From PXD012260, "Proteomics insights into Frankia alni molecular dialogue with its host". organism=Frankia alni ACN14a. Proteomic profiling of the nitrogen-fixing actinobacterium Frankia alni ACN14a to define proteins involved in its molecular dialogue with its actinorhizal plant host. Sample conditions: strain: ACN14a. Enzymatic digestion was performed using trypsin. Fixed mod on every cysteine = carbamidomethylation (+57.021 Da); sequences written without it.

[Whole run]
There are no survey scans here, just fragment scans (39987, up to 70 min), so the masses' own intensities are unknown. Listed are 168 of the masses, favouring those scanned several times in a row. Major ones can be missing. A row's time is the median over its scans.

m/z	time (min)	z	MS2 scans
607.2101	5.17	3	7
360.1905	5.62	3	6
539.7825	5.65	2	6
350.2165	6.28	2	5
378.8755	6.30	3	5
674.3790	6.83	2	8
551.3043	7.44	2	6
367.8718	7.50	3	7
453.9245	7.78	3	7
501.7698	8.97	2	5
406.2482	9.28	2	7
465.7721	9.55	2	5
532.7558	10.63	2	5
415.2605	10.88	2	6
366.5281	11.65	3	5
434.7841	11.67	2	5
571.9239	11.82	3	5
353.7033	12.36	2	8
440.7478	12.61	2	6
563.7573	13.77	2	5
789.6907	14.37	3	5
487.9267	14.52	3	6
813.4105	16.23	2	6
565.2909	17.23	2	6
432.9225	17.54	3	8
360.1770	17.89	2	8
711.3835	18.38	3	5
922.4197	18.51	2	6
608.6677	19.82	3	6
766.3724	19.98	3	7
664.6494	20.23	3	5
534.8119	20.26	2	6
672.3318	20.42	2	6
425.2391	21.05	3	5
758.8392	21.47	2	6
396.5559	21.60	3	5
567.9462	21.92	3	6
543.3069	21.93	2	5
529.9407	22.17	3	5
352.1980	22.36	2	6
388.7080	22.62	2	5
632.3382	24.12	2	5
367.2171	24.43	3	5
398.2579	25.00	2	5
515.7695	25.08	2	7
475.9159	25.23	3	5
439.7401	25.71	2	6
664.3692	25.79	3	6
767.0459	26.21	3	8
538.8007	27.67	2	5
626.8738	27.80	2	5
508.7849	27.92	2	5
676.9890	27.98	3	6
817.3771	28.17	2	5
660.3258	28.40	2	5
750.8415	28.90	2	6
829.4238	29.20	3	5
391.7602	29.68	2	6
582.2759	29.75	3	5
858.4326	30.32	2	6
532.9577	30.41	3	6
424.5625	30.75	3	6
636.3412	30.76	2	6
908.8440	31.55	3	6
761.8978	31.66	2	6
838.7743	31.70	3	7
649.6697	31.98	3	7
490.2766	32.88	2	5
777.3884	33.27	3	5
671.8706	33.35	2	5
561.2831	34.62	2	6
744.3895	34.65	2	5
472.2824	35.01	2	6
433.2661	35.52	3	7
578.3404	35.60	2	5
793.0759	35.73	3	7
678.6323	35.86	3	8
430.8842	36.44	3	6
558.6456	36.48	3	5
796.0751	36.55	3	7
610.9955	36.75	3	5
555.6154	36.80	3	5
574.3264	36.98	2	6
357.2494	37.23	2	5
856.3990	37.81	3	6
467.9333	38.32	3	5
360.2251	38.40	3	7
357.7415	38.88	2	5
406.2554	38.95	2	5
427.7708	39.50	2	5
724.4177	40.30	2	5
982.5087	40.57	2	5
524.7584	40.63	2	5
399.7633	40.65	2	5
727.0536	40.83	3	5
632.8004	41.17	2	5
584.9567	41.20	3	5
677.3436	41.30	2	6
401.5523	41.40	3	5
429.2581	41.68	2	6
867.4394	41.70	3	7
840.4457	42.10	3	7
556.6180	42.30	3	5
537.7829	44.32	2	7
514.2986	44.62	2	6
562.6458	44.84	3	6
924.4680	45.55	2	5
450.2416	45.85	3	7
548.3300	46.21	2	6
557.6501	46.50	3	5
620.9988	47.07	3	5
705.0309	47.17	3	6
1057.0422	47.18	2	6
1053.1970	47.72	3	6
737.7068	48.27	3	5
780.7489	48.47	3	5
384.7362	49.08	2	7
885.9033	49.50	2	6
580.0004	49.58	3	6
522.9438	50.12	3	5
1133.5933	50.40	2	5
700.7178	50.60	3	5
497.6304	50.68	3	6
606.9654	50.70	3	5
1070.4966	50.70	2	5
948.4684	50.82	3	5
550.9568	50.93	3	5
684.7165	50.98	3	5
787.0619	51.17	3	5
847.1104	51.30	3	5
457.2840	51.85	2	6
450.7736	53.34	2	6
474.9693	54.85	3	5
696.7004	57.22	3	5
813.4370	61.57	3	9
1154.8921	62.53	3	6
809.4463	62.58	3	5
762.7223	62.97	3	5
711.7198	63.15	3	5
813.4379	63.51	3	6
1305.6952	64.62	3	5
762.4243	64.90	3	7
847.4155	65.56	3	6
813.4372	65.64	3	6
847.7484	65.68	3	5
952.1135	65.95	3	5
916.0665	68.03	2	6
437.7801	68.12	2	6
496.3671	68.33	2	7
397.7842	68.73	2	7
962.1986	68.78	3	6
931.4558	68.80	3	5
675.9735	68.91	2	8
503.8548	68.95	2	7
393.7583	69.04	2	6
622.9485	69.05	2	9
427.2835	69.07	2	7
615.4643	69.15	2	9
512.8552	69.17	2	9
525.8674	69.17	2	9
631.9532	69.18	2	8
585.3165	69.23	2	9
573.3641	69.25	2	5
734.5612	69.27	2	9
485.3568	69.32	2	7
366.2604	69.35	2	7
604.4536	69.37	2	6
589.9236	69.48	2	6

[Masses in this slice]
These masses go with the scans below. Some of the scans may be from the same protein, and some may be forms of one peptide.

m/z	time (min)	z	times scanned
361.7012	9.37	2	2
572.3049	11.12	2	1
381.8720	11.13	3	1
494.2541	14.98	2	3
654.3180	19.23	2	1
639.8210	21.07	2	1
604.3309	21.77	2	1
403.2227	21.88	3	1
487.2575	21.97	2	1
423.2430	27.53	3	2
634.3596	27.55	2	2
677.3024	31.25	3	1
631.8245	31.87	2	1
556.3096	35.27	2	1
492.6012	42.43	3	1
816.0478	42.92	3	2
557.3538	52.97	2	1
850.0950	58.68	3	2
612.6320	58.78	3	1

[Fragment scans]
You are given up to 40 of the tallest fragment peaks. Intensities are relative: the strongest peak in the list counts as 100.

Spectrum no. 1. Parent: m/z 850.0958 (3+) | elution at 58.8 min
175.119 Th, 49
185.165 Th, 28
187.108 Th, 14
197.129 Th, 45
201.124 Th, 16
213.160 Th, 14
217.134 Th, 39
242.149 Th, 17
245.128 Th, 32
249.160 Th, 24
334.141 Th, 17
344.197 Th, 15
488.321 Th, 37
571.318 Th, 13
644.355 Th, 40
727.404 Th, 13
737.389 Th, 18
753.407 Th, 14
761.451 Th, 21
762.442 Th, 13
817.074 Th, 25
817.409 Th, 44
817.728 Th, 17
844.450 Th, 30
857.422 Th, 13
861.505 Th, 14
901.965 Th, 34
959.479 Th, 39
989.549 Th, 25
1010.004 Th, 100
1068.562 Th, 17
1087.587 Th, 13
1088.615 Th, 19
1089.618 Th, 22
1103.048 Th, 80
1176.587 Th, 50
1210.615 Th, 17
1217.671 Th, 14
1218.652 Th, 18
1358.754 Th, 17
Fragment annotation: 175.119 y1 +R, 488.321 y4 +SLL, 644.355 y12^2, 737.389 y14^2 +AD, 844.450 y16^2 +TI, 901.965 y17^2 +D, 959.479 y18^2 +D, 1010.004 y19^2 +T, 1103.048 y20^2 +W, 1176.587 y21^2 +F, 817.074 y22^3 +P, 197.129 b2 +VP, 344.197 b3 +F, 201.124 int(SL), 217.134 int(PF-CO), 245.128 int(PF), 817.409 y22^3+i
Putative IDs:
#1 VPFWTDDTIADALTDRGADSLLR, 0.90

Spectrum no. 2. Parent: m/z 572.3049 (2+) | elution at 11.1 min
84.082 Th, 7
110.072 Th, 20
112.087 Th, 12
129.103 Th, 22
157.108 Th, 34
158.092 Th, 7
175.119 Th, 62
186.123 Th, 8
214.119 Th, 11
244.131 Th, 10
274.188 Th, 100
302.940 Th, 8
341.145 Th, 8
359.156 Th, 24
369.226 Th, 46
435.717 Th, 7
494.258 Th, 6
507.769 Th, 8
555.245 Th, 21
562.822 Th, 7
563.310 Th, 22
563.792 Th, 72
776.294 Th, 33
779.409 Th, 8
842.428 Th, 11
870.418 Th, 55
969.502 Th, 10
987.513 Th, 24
Fragment annotation: 175.119 y1 +R, 274.188 y2 +V, 779.409 y6, 987.513 y8 +HA, 494.258 y8^2, 870.418 b7, 435.717 b7^2, 969.502 b8 +V, 157.108 y1-H2O, 158.092 y1-NH3, 244.131 y4-NH3^2, 842.428 a7, 563.310 parent-H2O^2, 563.792 parent-NH3^2, 110.072 imm H, 112.087 imm R-NH3
Putative IDs:
#1 RHAQFTEVR, 0.98

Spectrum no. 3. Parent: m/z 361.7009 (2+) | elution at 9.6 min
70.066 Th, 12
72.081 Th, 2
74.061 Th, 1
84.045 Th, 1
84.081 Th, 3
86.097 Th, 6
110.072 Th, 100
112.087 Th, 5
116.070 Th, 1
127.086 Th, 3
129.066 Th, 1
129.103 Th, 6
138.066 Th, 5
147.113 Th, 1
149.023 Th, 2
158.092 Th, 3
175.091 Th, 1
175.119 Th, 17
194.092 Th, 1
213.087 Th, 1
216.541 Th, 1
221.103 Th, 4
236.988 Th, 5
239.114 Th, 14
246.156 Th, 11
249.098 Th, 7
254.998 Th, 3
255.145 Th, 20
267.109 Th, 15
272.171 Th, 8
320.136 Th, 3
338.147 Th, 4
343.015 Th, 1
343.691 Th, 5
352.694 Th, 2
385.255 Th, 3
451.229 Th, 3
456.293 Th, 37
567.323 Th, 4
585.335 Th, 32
Fragment annotation: no assignments
Putative IDs: none found

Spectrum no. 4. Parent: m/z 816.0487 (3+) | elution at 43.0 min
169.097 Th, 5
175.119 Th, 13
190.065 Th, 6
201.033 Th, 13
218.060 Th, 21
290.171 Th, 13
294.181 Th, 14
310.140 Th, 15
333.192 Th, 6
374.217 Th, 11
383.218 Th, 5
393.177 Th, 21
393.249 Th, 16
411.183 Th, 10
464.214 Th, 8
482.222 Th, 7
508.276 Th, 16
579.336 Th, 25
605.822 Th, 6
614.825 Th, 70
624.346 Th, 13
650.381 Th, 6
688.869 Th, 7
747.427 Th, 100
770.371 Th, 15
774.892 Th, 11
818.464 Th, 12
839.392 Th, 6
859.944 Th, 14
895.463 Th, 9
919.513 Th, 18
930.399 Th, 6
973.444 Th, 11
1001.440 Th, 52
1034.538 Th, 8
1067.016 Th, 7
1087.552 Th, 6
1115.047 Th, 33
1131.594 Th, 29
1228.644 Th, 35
Fragment annotation: 175.119 y1 +R, 383.218 y3 +AH, 579.336 y5 +PV, 290.171 y5^2, 747.427 y7 +PA, 374.217 y7^2, 818.464 y8 +A, 919.513 y9 +T, 1034.538 y10 +D, 1131.594 y11 +P, 1228.644 y12 +P, 614.825 y12^2, 1115.047 y21^2, 218.060 b2 +GC, 605.822 y12-H2O^2, 190.065 a2, 169.097 int(AP), 294.181 int(PPV), 310.140 int(PPD), 393.249 int(PPVV), 482.222 int(PPDTA), 508.276 int(PPVVD)
Putative IDs:
#1 GCPPVVDFDCAPPDTAPAPVAHR, 0.99

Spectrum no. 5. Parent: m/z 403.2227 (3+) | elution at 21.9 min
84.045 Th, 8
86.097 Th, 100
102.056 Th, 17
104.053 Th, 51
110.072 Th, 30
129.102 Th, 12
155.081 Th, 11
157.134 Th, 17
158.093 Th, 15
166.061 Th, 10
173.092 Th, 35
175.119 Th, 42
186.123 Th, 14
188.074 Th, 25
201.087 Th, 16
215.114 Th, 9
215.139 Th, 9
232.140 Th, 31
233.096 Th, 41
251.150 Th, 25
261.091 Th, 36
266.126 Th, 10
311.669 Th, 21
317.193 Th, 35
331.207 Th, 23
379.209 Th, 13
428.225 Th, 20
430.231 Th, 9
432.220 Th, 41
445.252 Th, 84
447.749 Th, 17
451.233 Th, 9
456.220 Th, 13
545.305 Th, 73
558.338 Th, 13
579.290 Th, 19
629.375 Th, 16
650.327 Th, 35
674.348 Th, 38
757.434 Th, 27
Fragment annotation: 175.119 y1 +R, 232.140 y2 +G, 331.207 y3 +V, 445.252 y4 +N, 558.338 y5 +I, 629.375 y6 +A, 757.434 y7 +Q, 447.749 y8^2 +H, 201.087 b2 +AE, 451.233 b4 +LH, 579.290 b5 +Q, 650.327 b6 +A, 158.093 y1-NH3, 215.114 y2-NH3, 428.225 y4-NH3, 173.092 a2, 251.150 int(LH), 266.126 int(HQ), 379.209 int(LHQ), 84.045 imm E-H2O, 86.097 imm L/I, 102.056 imm E, 110.072 imm H
Putative IDs:
#1 AELHQAINVGR, 0.99

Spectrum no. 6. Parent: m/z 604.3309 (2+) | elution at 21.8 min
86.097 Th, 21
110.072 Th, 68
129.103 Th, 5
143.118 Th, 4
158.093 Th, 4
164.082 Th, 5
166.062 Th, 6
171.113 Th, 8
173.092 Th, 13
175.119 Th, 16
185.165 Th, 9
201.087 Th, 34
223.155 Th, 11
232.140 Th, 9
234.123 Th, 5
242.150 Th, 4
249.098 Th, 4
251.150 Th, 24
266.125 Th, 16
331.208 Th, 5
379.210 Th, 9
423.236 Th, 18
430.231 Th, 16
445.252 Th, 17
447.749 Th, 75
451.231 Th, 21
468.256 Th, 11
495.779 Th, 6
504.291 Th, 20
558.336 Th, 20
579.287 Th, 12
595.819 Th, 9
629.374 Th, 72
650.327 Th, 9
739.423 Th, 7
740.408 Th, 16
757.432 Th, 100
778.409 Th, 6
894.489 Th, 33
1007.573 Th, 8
Same neutral mass as scan 5, at another charge and at about the same time. Shared peaks include scan 5's y1, y2, y3, y4, y5, y6, y7 and y8^2.
Fragment annotation: 175.119 y1 +R, 232.140 y2 +G, 331.208 y3 +V, 445.252 y4 +N, 558.336 y5 +I, 629.374 y6 +A, 757.432 y7 +Q, 894.489 y8 +H, 447.749 y8^2, 1007.573 y9 +L, 504.291 y9^2, 201.087 b2 +AE, 451.231 b4 +LH, 579.287 b5 +Q, 650.327 b6 +A, 158.093 y1-NH3, 740.408 y7-NH3, 495.779 y9-NH3^2, 173.092 a2, 423.236 a4, 595.819 parent-NH3^2, 223.155 int(LH-CO), 251.150 int(LH), 266.125 int(HQ), 379.210 int(LHQ), 86.097 imm L/I, 110.072 imm H
Putative IDs:
#1 AELHQAINVGR, 0.99

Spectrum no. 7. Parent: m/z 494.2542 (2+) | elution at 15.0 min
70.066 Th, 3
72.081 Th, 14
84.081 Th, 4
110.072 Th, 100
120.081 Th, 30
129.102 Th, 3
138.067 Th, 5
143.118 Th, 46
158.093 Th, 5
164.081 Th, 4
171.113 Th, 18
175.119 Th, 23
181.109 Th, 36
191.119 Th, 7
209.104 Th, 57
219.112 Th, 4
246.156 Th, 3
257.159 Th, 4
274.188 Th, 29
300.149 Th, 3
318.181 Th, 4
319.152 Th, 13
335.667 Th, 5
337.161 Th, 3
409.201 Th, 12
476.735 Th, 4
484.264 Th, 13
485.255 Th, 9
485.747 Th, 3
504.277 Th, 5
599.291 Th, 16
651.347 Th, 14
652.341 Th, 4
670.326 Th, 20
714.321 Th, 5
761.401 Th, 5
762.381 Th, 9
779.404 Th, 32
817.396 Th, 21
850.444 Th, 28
Relative to scan 2, the neutral mass is about 156.10 Da lighter. Shared peaks include that scan's y1, y2 and y6. Shifted by that mass: that scan's b7 to 714.321 (b6 here).
Fragment annotation: 175.119 y1 +R, 274.188 y2 +V, 504.277 y4 +TE, 651.347 y5 +F, 779.404 y6 +Q, 850.444 y7 +A, 209.104 b2 +HA, 337.161 b3 +Q, 714.321 b6 +FTE, 158.093 y1-NH3, 257.159 y2-NH3, 761.401 y6-H2O, 762.381 y6-NH3, 319.152 b3-H2O, 181.109 a2, 72.081 imm V, 110.072 imm H, 120.081 imm F
Putative IDs:
#1 HAQFTEVR, 0.99
Likely also present: AVFADTHAR, 2+, precursor 494.25. Ions: 171.113 b2, 246.156 y2, 318.181 b3, 484.264 y4, 599.291 y5, 670.326 y6, 817.396 y7

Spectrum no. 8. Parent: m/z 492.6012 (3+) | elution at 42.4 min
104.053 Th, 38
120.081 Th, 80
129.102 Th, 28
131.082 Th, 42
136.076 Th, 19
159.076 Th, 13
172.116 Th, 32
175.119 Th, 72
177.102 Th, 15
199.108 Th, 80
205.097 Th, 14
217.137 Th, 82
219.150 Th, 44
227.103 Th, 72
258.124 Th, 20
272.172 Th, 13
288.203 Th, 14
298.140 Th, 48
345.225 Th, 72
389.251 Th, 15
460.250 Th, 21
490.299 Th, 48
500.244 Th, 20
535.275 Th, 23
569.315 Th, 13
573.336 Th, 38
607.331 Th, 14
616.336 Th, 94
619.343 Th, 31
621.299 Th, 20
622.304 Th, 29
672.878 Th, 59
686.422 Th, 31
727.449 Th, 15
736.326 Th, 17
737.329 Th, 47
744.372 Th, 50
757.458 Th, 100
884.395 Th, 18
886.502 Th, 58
Fragment annotation: 175.119 y1 +R, 288.203 y2 +L, 389.251 y3 +T, 490.299 y4 +T, 619.343 y5 +E, 616.336 y10^2, 672.878 y11^2 +I, 744.372 b6, 607.331 y10-H2O^2, 535.275 b9-H2O^2, 217.137 a2, 500.244 int(LRDD), 104.053 imm M
Putative IDs:
#1 MILRDDIETTLR, 0.99

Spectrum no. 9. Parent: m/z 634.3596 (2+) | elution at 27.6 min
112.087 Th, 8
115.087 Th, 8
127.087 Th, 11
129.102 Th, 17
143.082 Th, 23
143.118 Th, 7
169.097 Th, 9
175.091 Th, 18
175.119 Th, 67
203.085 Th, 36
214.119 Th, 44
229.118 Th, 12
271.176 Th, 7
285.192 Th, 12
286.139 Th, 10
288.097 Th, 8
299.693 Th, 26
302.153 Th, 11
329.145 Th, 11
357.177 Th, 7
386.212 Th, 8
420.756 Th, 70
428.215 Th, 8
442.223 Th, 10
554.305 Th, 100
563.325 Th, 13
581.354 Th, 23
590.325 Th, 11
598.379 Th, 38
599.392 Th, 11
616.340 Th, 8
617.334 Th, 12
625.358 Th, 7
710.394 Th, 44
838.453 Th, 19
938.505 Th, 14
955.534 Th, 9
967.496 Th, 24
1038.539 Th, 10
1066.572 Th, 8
Fragment annotation: 175.119 y1 +R, 598.379 y5, 420.756 y7^2 +LE, 955.534 y8 +D, 563.325 y10^2 +AV, 143.082 b2 +AA, 214.119 b3 +A, 428.215 b5 +VD, 581.354 y5-NH3, 710.394 y6-NH3, 938.505 y8-NH3, 590.325 y11-NH3^2, 115.087 a2, 625.358 parent-H2O^2, 169.097 int(PA), 229.118 int(DL), 286.139 int(AVD), 357.177 int(AAVD), 112.087 imm R-NH3
Putative IDs:
#1 AAAVDLEPAVRR, 0.99
Likely also present: AMVEQGVPAGPGR, 2+, precursor 634.82. Ions: 203.085 b2, 302.153 b3, 386.212 y4, 554.305 y6, 838.453 y9, 967.496 y10

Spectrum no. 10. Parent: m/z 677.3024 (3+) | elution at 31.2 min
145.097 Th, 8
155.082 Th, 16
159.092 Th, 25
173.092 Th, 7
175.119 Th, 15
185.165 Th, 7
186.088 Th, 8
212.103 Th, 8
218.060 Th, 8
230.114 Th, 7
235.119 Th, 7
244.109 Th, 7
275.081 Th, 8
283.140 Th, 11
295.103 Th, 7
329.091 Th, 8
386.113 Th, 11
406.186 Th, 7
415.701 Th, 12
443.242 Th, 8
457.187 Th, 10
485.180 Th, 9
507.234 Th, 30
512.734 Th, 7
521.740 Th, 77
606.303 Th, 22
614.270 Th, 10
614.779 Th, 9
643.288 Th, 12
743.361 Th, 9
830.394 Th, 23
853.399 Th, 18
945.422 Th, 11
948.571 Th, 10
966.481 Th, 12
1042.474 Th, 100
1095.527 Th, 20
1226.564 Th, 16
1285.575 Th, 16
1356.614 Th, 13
Fragment annotation: 175.119 y1 +R, 406.186 y3 +AC, 507.234 y4 +T, 606.303 y5 +V, 743.361 y6 +H, 830.394 y7 +S, 415.701 y7^2, 945.422 y8 +D, 1042.474 y9 +P, 521.740 y9^2, 614.779 y10^2 +W, 1285.575 y11 +G, 643.288 y11^2, 1356.614 y12 +A, 173.092 b2 +AT, 512.734 y9-H2O^2, 155.082 b2-H2O, 283.140 b3-H2O, 145.097 a2, 186.088 int(QG), 212.103 int(TQ-H2O), 218.060 int(GC), 230.114 int(TQ), 244.109 int(GW), 275.081 int(GCG), 159.092 imm W
Putative IDs:
#1 ATQGCGVAGWPDSHVTACR, 0.99
Likely also present: KMEIGCYQGLR, 2+, precursor 677.83. Ions: 853.399 y7, 966.481 y8, 1095.527 y9, 1226.564 y10

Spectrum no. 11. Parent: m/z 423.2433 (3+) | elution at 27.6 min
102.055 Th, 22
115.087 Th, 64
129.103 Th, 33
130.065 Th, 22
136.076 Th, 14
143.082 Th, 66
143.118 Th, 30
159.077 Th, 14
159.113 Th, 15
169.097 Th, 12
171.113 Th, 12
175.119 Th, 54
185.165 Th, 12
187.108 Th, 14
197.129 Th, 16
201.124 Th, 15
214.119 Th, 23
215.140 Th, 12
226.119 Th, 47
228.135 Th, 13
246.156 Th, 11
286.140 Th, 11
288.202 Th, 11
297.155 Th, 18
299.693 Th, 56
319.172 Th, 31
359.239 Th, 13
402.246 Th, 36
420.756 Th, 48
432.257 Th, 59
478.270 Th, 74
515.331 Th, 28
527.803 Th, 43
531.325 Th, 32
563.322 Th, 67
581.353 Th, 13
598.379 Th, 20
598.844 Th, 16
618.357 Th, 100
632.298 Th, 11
Same neutral mass as scan 9, at another charge and at about the same time. Recurring here: scan 9's b2, b3, y1, y5, y7^2 and y10^2.
Fragment annotation: 175.119 y1 +R, 598.379 y5, 299.693 y5^2, 420.756 y7^2 +LE, 478.270 y8^2 +D, 527.803 y9^2 +V, 563.322 y10^2 +A, 598.844 y11^2 +A, 143.082 b2 +AA, 214.119 b3 +A, 581.353 y5-NH3, 115.087 a2, 143.118 int(AV-CO), 169.097 int(PA), 171.113 int(AV), 286.140 int(AVD), 102.055 imm E
Putative IDs:
#1 AAAVDLEPAVRR, 0.99

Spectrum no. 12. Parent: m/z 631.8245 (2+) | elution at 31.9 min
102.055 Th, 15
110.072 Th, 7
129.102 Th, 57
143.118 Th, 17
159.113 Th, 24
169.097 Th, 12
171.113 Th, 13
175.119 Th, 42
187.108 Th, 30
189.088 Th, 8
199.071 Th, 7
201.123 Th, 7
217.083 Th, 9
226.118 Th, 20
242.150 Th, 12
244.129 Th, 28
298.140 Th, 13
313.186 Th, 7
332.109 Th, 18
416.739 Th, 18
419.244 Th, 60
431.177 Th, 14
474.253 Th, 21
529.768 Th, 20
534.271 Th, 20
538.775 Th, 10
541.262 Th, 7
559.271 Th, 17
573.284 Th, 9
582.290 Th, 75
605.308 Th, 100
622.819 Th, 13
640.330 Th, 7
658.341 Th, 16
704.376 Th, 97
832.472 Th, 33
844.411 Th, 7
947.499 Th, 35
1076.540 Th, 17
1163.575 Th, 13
Fragment annotation: 175.119 y1 +R, 419.244 y3 +LM, 534.271 y4 +D, 605.308 y5 +A, 704.376 y6 +V, 832.472 y7 +K, 416.739 y7^2, 947.499 y8 +D, 474.253 y8^2, 1076.540 y9 +E, 538.775 y9^2, 1163.575 y10 +S, 582.290 y10^2, 187.108 b2 +VS, 431.177 b4 +ED, 559.271 b5 +K, 658.341 b6 +V, 844.411 b8 +AD, 529.768 y9-H2O^2, 573.284 y10-H2O^2, 169.097 b2-H2O, 298.140 b3-H2O, 541.262 b5-H2O, 640.330 b6-H2O, 159.113 a2, 622.819 parent-H2O^2, 143.118 int(VA-CO), 171.113 int(VA), 189.088 int(SE-CO), 199.071 int(SE-H2O), 217.083 int(SE), 244.129 int(DK), 332.109 int(SED), 102.055 imm E
Putative IDs:
#1 VSEDKVADLMR, 0.99

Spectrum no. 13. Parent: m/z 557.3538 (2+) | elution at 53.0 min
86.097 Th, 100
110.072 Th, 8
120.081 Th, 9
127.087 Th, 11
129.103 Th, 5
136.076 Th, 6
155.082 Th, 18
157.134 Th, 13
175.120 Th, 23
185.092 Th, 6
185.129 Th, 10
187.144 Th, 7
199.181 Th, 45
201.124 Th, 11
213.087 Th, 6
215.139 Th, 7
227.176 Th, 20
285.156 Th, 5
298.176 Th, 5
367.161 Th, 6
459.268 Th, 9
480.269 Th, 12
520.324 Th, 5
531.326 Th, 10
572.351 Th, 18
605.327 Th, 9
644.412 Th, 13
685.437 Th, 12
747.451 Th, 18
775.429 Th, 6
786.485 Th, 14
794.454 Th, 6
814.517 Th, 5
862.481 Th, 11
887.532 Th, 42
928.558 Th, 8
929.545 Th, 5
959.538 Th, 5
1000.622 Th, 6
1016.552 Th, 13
Fragment annotation: 175.120 y1 +R, 459.268 y4 +NGL, 572.351 y5 +I, 685.437 y6 +L, 786.485 y7 +T, 887.532 y8 +T, 1000.622 y9 +L, 227.176 b2 +IL, 199.181 a2, 187.144 int(LT-CO), 215.139 int(LT), 285.156 int(ING), 86.097 imm L/I
Putative IDs:
#1 ILTTLINGLR, 0.99
Likely also present: LANGLLSLGVR, 2+, precursor 556.84. Ions: 185.129 b2, 531.326 y5, 644.412 y6, 814.517 y8, 928.558 y9

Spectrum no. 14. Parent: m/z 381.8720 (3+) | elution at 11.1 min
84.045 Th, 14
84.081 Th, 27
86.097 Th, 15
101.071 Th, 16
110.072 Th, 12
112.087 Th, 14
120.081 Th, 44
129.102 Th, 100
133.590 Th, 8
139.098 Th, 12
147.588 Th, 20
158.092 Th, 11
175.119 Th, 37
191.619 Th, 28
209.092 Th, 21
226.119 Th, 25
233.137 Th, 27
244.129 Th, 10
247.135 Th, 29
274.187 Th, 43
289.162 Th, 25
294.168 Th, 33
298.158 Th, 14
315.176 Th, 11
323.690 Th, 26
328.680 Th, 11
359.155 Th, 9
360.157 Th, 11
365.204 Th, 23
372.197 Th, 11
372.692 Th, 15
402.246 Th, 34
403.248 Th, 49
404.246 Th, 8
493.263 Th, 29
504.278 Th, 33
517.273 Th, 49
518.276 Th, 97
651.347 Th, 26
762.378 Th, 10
Compared with scan 7, this peptide measures about 156.10 Da heavier. Recurring here: that scan's y1, y2, y4 and y5. Shifted by that mass: that scan's b2 to 365.204 (b3 here), b3 to 493.263 (b4 here).
Fragment annotation: 175.119 y1 +R, 274.187 y2 +V, 504.278 y4 +TE, 651.347 y5 +F, 294.168 b2 +RH, 147.588 b2^2, 365.204 b3 +A, 493.263 b4 +Q, 247.135 b4^2, 158.092 y1-NH3, 244.129 y4-NH3^2, 762.378 y6-NH3, 84.045 imm E-H2O, 101.071 imm Q, 110.072 imm H, 112.087 imm R-NH3, 120.081 imm F
Putative IDs:
#1 RHAQFTEVR, 0.99

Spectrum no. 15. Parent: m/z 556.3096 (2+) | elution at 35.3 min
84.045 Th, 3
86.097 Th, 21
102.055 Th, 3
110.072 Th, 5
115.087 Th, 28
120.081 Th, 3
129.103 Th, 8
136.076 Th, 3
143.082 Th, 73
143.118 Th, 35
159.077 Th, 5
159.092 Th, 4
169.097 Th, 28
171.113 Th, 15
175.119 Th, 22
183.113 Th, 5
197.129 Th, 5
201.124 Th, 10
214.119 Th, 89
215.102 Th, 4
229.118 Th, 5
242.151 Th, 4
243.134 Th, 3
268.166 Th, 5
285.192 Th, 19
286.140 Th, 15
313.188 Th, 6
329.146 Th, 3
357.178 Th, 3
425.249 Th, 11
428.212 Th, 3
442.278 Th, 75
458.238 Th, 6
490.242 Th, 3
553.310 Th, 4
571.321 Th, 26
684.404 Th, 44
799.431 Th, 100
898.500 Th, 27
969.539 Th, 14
Against scan 9, this peptide measures about 156.10 Da lighter. Recurring here: scan 9's b2, b3, b5 and y1. Moved by the same mass: that scan's y5 to 442.278 (y4 here), y8 to 799.431 (y7 here).
Fragment annotation: 175.119 y1 +R, 442.278 y4 +PAV, 571.321 y5 +E, 684.404 y6 +L, 799.431 y7 +D, 898.500 y8 +V, 969.539 y9 +A, 143.082 b2 +AA, 214.119 b3 +A, 313.188 b4 +V, 428.212 b5 +D, 425.249 y4-NH3, 553.310 y5-H2O, 115.087 a2, 285.192 a4, 143.118 int(AV-CO), 169.097 int(PA), 171.113 int(AV), 201.124 int(DL-CO), 215.102 int(VD), 229.118 int(DL), 242.151 int(AAV), 243.134 int(LE), 268.166 int(PAV), 286.140 int(AVD), 357.178 int(AAVD), 84.045 imm E-H2O, 86.097 imm L/I, 102.055 imm E
Putative IDs:
#1 AAAVDLEPAVR, 0.99

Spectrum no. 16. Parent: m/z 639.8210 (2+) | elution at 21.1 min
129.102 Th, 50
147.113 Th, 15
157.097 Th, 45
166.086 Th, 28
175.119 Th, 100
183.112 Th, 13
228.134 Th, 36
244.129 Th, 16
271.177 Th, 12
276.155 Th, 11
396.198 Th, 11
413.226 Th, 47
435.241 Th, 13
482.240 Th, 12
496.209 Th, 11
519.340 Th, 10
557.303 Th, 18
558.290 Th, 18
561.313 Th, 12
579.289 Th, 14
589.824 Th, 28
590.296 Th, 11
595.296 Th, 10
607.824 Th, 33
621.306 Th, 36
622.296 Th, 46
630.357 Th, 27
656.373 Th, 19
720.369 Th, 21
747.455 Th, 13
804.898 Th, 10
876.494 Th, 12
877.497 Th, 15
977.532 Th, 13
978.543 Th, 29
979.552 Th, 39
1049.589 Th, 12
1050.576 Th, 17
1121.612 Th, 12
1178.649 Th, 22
Compared with scan 12, this peptide measures about 15.99 Da heavier. Shared peaks include scan 12's y1. Shifted by that mass, divided by the ion's charge: scan 12's y3 to 435.241, y5 to 621.306, y6 to 720.369, y10^2 to 590.296.
Fragment annotation: 175.119 y1 +R, 435.241 y3 +LM[+15.9949], 621.306 y5 +AD, 720.369 y6 +V, 590.296 y10^2, 656.373 y6-CH4SO, 558.290 y10-CH4SO^2, 607.824 parent-CH4SO^2
Putative IDs:
#1 VSEDKVADLM[+15.9949]R, 0.99

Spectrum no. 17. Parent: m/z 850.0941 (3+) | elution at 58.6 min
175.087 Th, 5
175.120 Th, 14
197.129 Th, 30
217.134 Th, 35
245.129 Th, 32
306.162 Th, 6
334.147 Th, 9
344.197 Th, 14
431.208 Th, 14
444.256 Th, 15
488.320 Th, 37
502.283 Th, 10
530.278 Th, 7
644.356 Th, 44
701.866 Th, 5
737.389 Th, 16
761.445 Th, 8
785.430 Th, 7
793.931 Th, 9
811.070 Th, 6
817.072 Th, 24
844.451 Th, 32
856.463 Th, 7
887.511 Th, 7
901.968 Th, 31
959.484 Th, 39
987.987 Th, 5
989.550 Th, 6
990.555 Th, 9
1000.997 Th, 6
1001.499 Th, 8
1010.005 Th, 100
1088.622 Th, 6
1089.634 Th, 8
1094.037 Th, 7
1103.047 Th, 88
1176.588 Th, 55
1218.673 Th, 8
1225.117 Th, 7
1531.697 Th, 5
The same precursor as scan 1 and at about the same time. Recurring here: that scan's y14^2, y16^2, y17^2, y18^2, y19^2, y20^2, y21^2 and y22^3.
Fragment annotation: 175.120 y1 +R, 488.320 y4 +SLL, 887.511 y8, 444.256 y8^2, 644.356 y12^2, 701.866 y13^2 +D, 737.389 y14^2 +A, 793.931 y15^2 +I, 844.451 y16^2 +T, 901.968 y17^2 +D, 959.484 y18^2 +D, 1010.005 y19^2 +T, 1103.047 y20^2 +W, 1176.588 y21^2 +F, 1225.117 y22^2 +P, 817.072 y22^3, 197.129 b2 +VP, 344.197 b3 +F, 530.278 b4 +W, 1000.997 y19-H2O^2, 1001.499 y19-NH3^2, 1094.037 y20-H2O^2, 502.283 a4, 217.134 int(PF-CO), 245.129 int(PF), 431.208 int(PFW)
Putative IDs:
#1 VPFWTDDTIADALTDRGADSLLR, 0.99

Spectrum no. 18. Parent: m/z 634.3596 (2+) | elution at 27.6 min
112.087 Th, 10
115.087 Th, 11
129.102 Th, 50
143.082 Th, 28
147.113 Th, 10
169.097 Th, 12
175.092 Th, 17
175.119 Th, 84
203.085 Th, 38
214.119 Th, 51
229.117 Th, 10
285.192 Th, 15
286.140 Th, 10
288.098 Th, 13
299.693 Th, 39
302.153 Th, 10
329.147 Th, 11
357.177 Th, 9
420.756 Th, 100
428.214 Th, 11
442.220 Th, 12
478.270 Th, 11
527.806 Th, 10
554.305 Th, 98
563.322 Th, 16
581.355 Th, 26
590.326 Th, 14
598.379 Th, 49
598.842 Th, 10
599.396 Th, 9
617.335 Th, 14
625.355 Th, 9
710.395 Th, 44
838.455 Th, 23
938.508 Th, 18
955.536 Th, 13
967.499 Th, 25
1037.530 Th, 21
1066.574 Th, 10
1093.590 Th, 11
The same precursor as scan 9 and at about the same time. The peaks in common include that scan's b2, b3, b5, y1, y5, y7^2, y8 and y10^2.
Fragment annotation: 175.119 y1 +R, 598.379 y5, 420.756 y7^2 +LE, 955.536 y8 +D, 478.270 y8^2, 527.806 y9^2 +V, 563.322 y10^2 +A, 598.842 y11^2 +A, 143.082 b2 +AA, 214.119 b3 +A, 428.214 b5 +VD, 1093.590 b11, 581.355 y5-NH3, 710.395 y6-NH3, 938.508 y8-NH3, 590.326 y11-NH3^2, 115.087 a2, 625.355 parent-H2O^2, 169.097 int(PA), 229.117 int(DL), 286.140 int(AVD), 357.177 int(AAVD), 112.087 imm R-NH3
Putative IDs:
#1 AAAVDLEPAVRR, 0.99
Likely also present: AMVEQGVPAGPGR, 2+, precursor 634.82. Ions: 203.085 b2, 302.153 b3, 554.305 y6, 838.455 y9, 967.499 y10

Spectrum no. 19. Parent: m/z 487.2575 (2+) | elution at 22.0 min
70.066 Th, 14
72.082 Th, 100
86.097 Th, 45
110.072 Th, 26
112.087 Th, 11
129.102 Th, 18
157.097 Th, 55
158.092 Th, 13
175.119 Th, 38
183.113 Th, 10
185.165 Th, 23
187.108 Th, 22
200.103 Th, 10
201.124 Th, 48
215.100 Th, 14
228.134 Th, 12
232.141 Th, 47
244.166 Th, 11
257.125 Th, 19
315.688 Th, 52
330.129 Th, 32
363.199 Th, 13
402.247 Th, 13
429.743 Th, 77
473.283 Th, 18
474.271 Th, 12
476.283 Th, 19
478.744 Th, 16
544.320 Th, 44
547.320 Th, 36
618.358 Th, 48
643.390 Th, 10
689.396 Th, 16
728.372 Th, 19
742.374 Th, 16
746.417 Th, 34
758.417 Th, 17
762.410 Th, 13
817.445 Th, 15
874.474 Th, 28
Fragment annotation: 175.119 y1 +R, 232.141 y2 +G, 474.271 y4 +LE, 315.688 y5^2 +R, 429.743 y7^2 +LD, 742.374 b6, 158.092 y1-NH3, 728.372 y6-NH3, 201.124 a2, 478.744 parent-NH3^2, 86.097 imm L/I, 112.087 imm R-NH3
Putative IDs:
#1 DLDRLEGR, 0.99
Likely also present: VGAGAAALSTR, 2+, precursor 487.28. Ions: 157.097 b2, 228.134 b3, 363.199 y3, 476.283 y4, 547.320 y5, 618.358 y6, 689.396 y7, 746.417 y8, 874.474 y10

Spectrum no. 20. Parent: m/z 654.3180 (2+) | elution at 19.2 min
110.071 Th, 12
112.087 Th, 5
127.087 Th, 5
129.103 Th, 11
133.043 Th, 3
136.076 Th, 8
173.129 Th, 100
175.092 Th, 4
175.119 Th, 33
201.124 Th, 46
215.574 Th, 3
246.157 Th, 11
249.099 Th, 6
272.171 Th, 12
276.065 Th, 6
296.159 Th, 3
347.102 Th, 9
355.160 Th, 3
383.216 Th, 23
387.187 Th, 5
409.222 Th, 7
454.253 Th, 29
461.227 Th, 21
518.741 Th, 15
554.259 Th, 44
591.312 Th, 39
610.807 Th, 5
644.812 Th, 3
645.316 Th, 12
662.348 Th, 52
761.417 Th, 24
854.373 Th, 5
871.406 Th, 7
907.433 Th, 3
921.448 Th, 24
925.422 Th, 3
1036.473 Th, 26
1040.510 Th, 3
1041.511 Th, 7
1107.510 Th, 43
Fragment annotation: 175.119 y1 +R, 246.157 y2 +A, 383.216 y3 +H, 454.253 y4 +A, 591.312 y5 +H, 662.348 y6 +A, 761.417 y7 +V, 921.448 y8 +C, 461.227 y8^2, 1036.473 y9 +D, 518.741 y9^2, 1107.510 y10 +A, 554.259 y10^2, 610.807 y11^2 +I, 201.124 b2 +SI, 387.187 b4 +AD, 925.422 b9, 173.129 a2, 645.316 parent-H2O^2, 276.065 int(DC), 347.102 int(ADC), 110.071 imm H, 112.087 imm R-NH3, 133.043 imm C(cam)
Putative IDs:
#1 SIADCVAHAHAR, 0.99

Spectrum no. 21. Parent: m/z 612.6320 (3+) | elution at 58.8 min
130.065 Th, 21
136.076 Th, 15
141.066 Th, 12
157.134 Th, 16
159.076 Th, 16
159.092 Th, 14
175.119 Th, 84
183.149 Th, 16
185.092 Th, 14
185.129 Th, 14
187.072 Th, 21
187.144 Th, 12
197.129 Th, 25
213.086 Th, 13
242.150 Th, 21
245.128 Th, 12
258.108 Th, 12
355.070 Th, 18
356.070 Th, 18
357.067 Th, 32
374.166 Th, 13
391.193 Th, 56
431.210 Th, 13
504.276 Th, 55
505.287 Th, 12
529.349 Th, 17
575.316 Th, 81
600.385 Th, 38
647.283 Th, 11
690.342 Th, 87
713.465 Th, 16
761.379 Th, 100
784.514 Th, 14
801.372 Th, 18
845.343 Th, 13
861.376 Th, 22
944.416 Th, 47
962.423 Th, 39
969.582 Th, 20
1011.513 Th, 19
Fragment annotation: 175.119 y1 +R, 391.193 y3 +TD, 504.276 y4 +L, 575.316 y5 +A, 690.342 y6 +D, 761.379 y7 +A, 197.129 b2 +VP, 861.376 b7, 962.423 b8 +T, 374.166 y3-NH3, 944.416 b8-H2O, 157.134 int(IA-CO), 159.076 int(AD-CO), 185.129 int(IA), 187.072 int(AD), 245.128 int(PF), 258.108 int(ADA), 431.210 int(PFW), 647.283 int(PFWTD), 159.092 imm W
Putative IDs:
#1 VPFWTDDTIADALTDR, 0.99

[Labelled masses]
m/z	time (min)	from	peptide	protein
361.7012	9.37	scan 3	not assigned	-
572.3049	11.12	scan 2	RHAQFTEVR	DUF1704 domain-containing protein (Q0REN3)
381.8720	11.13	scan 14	RHAQFTEVR	DUF1704 domain-containing protein (Q0REN3)
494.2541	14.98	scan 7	HAQFTEVR	DUF1704 domain-containing protein (Q0REN3)
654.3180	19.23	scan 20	SIADCVAHAHAR	DUF1704 domain-containing protein (Q0REN3)
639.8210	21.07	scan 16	VSEDKVADLM[+15.9949]R	DUF1704 domain-containing protein (Q0REN3)
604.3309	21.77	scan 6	AELHQAINVGR	DUF1704 domain-containing protein (Q0REN3)
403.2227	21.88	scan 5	AELHQAINVGR	DUF1704 domain-containing protein (Q0REN3)
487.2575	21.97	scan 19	DLDRLEGR	DUF1704 domain-containing protein (Q0REN3)
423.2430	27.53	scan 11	AAAVDLEPAVRR	DUF1704 domain-containing protein (Q0REN3)
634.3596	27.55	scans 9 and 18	AAAVDLEPAVRR	DUF1704 domain-containing protein (Q0REN3)
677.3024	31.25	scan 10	ATQGCGVAGWPDSHVTACR	DUF1704 domain-containing protein (Q0REN3)
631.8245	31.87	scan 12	VSEDKVADLMR	DUF1704 domain-containing protein (Q0REN3)
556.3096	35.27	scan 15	AAAVDLEPAVR	DUF1704 domain-containing protein (Q0REN3)
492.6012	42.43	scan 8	MILRDDIETTLR	DUF1704 domain-containing protein (Q0REN3)
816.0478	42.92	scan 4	GCPPVVDFDCAPPDTAPAPVAHR	DUF1704 domain-containing protein (Q0REN3)
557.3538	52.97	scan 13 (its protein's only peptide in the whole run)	ILTTLINGLR	Beta-ketoadipyl CoA thiolase with thiolase-like domain (Q0RAZ1) (rests on one peptide)
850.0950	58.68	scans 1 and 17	VPFWTDDTIADALTDRGADSLLR	DUF1704 domain-containing protein (Q0REN3)
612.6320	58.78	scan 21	VPFWTDDTIADALTDR	DUF1704 domain-containing protein (Q0REN3)

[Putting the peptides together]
- Scans 1, 2, 4, 5, 6, 7, 8, 9, 10, 11, 12, 14, 15, 16, 17, 18, 19, 20 and 21: 13 peptides of DUF1704 domain-containing protein (FRAAL5442, Q0REN3). These scans cover residues 1-12, 22-44, 93-111, 132-162, 201-209 and 286-331 of its 388 residues.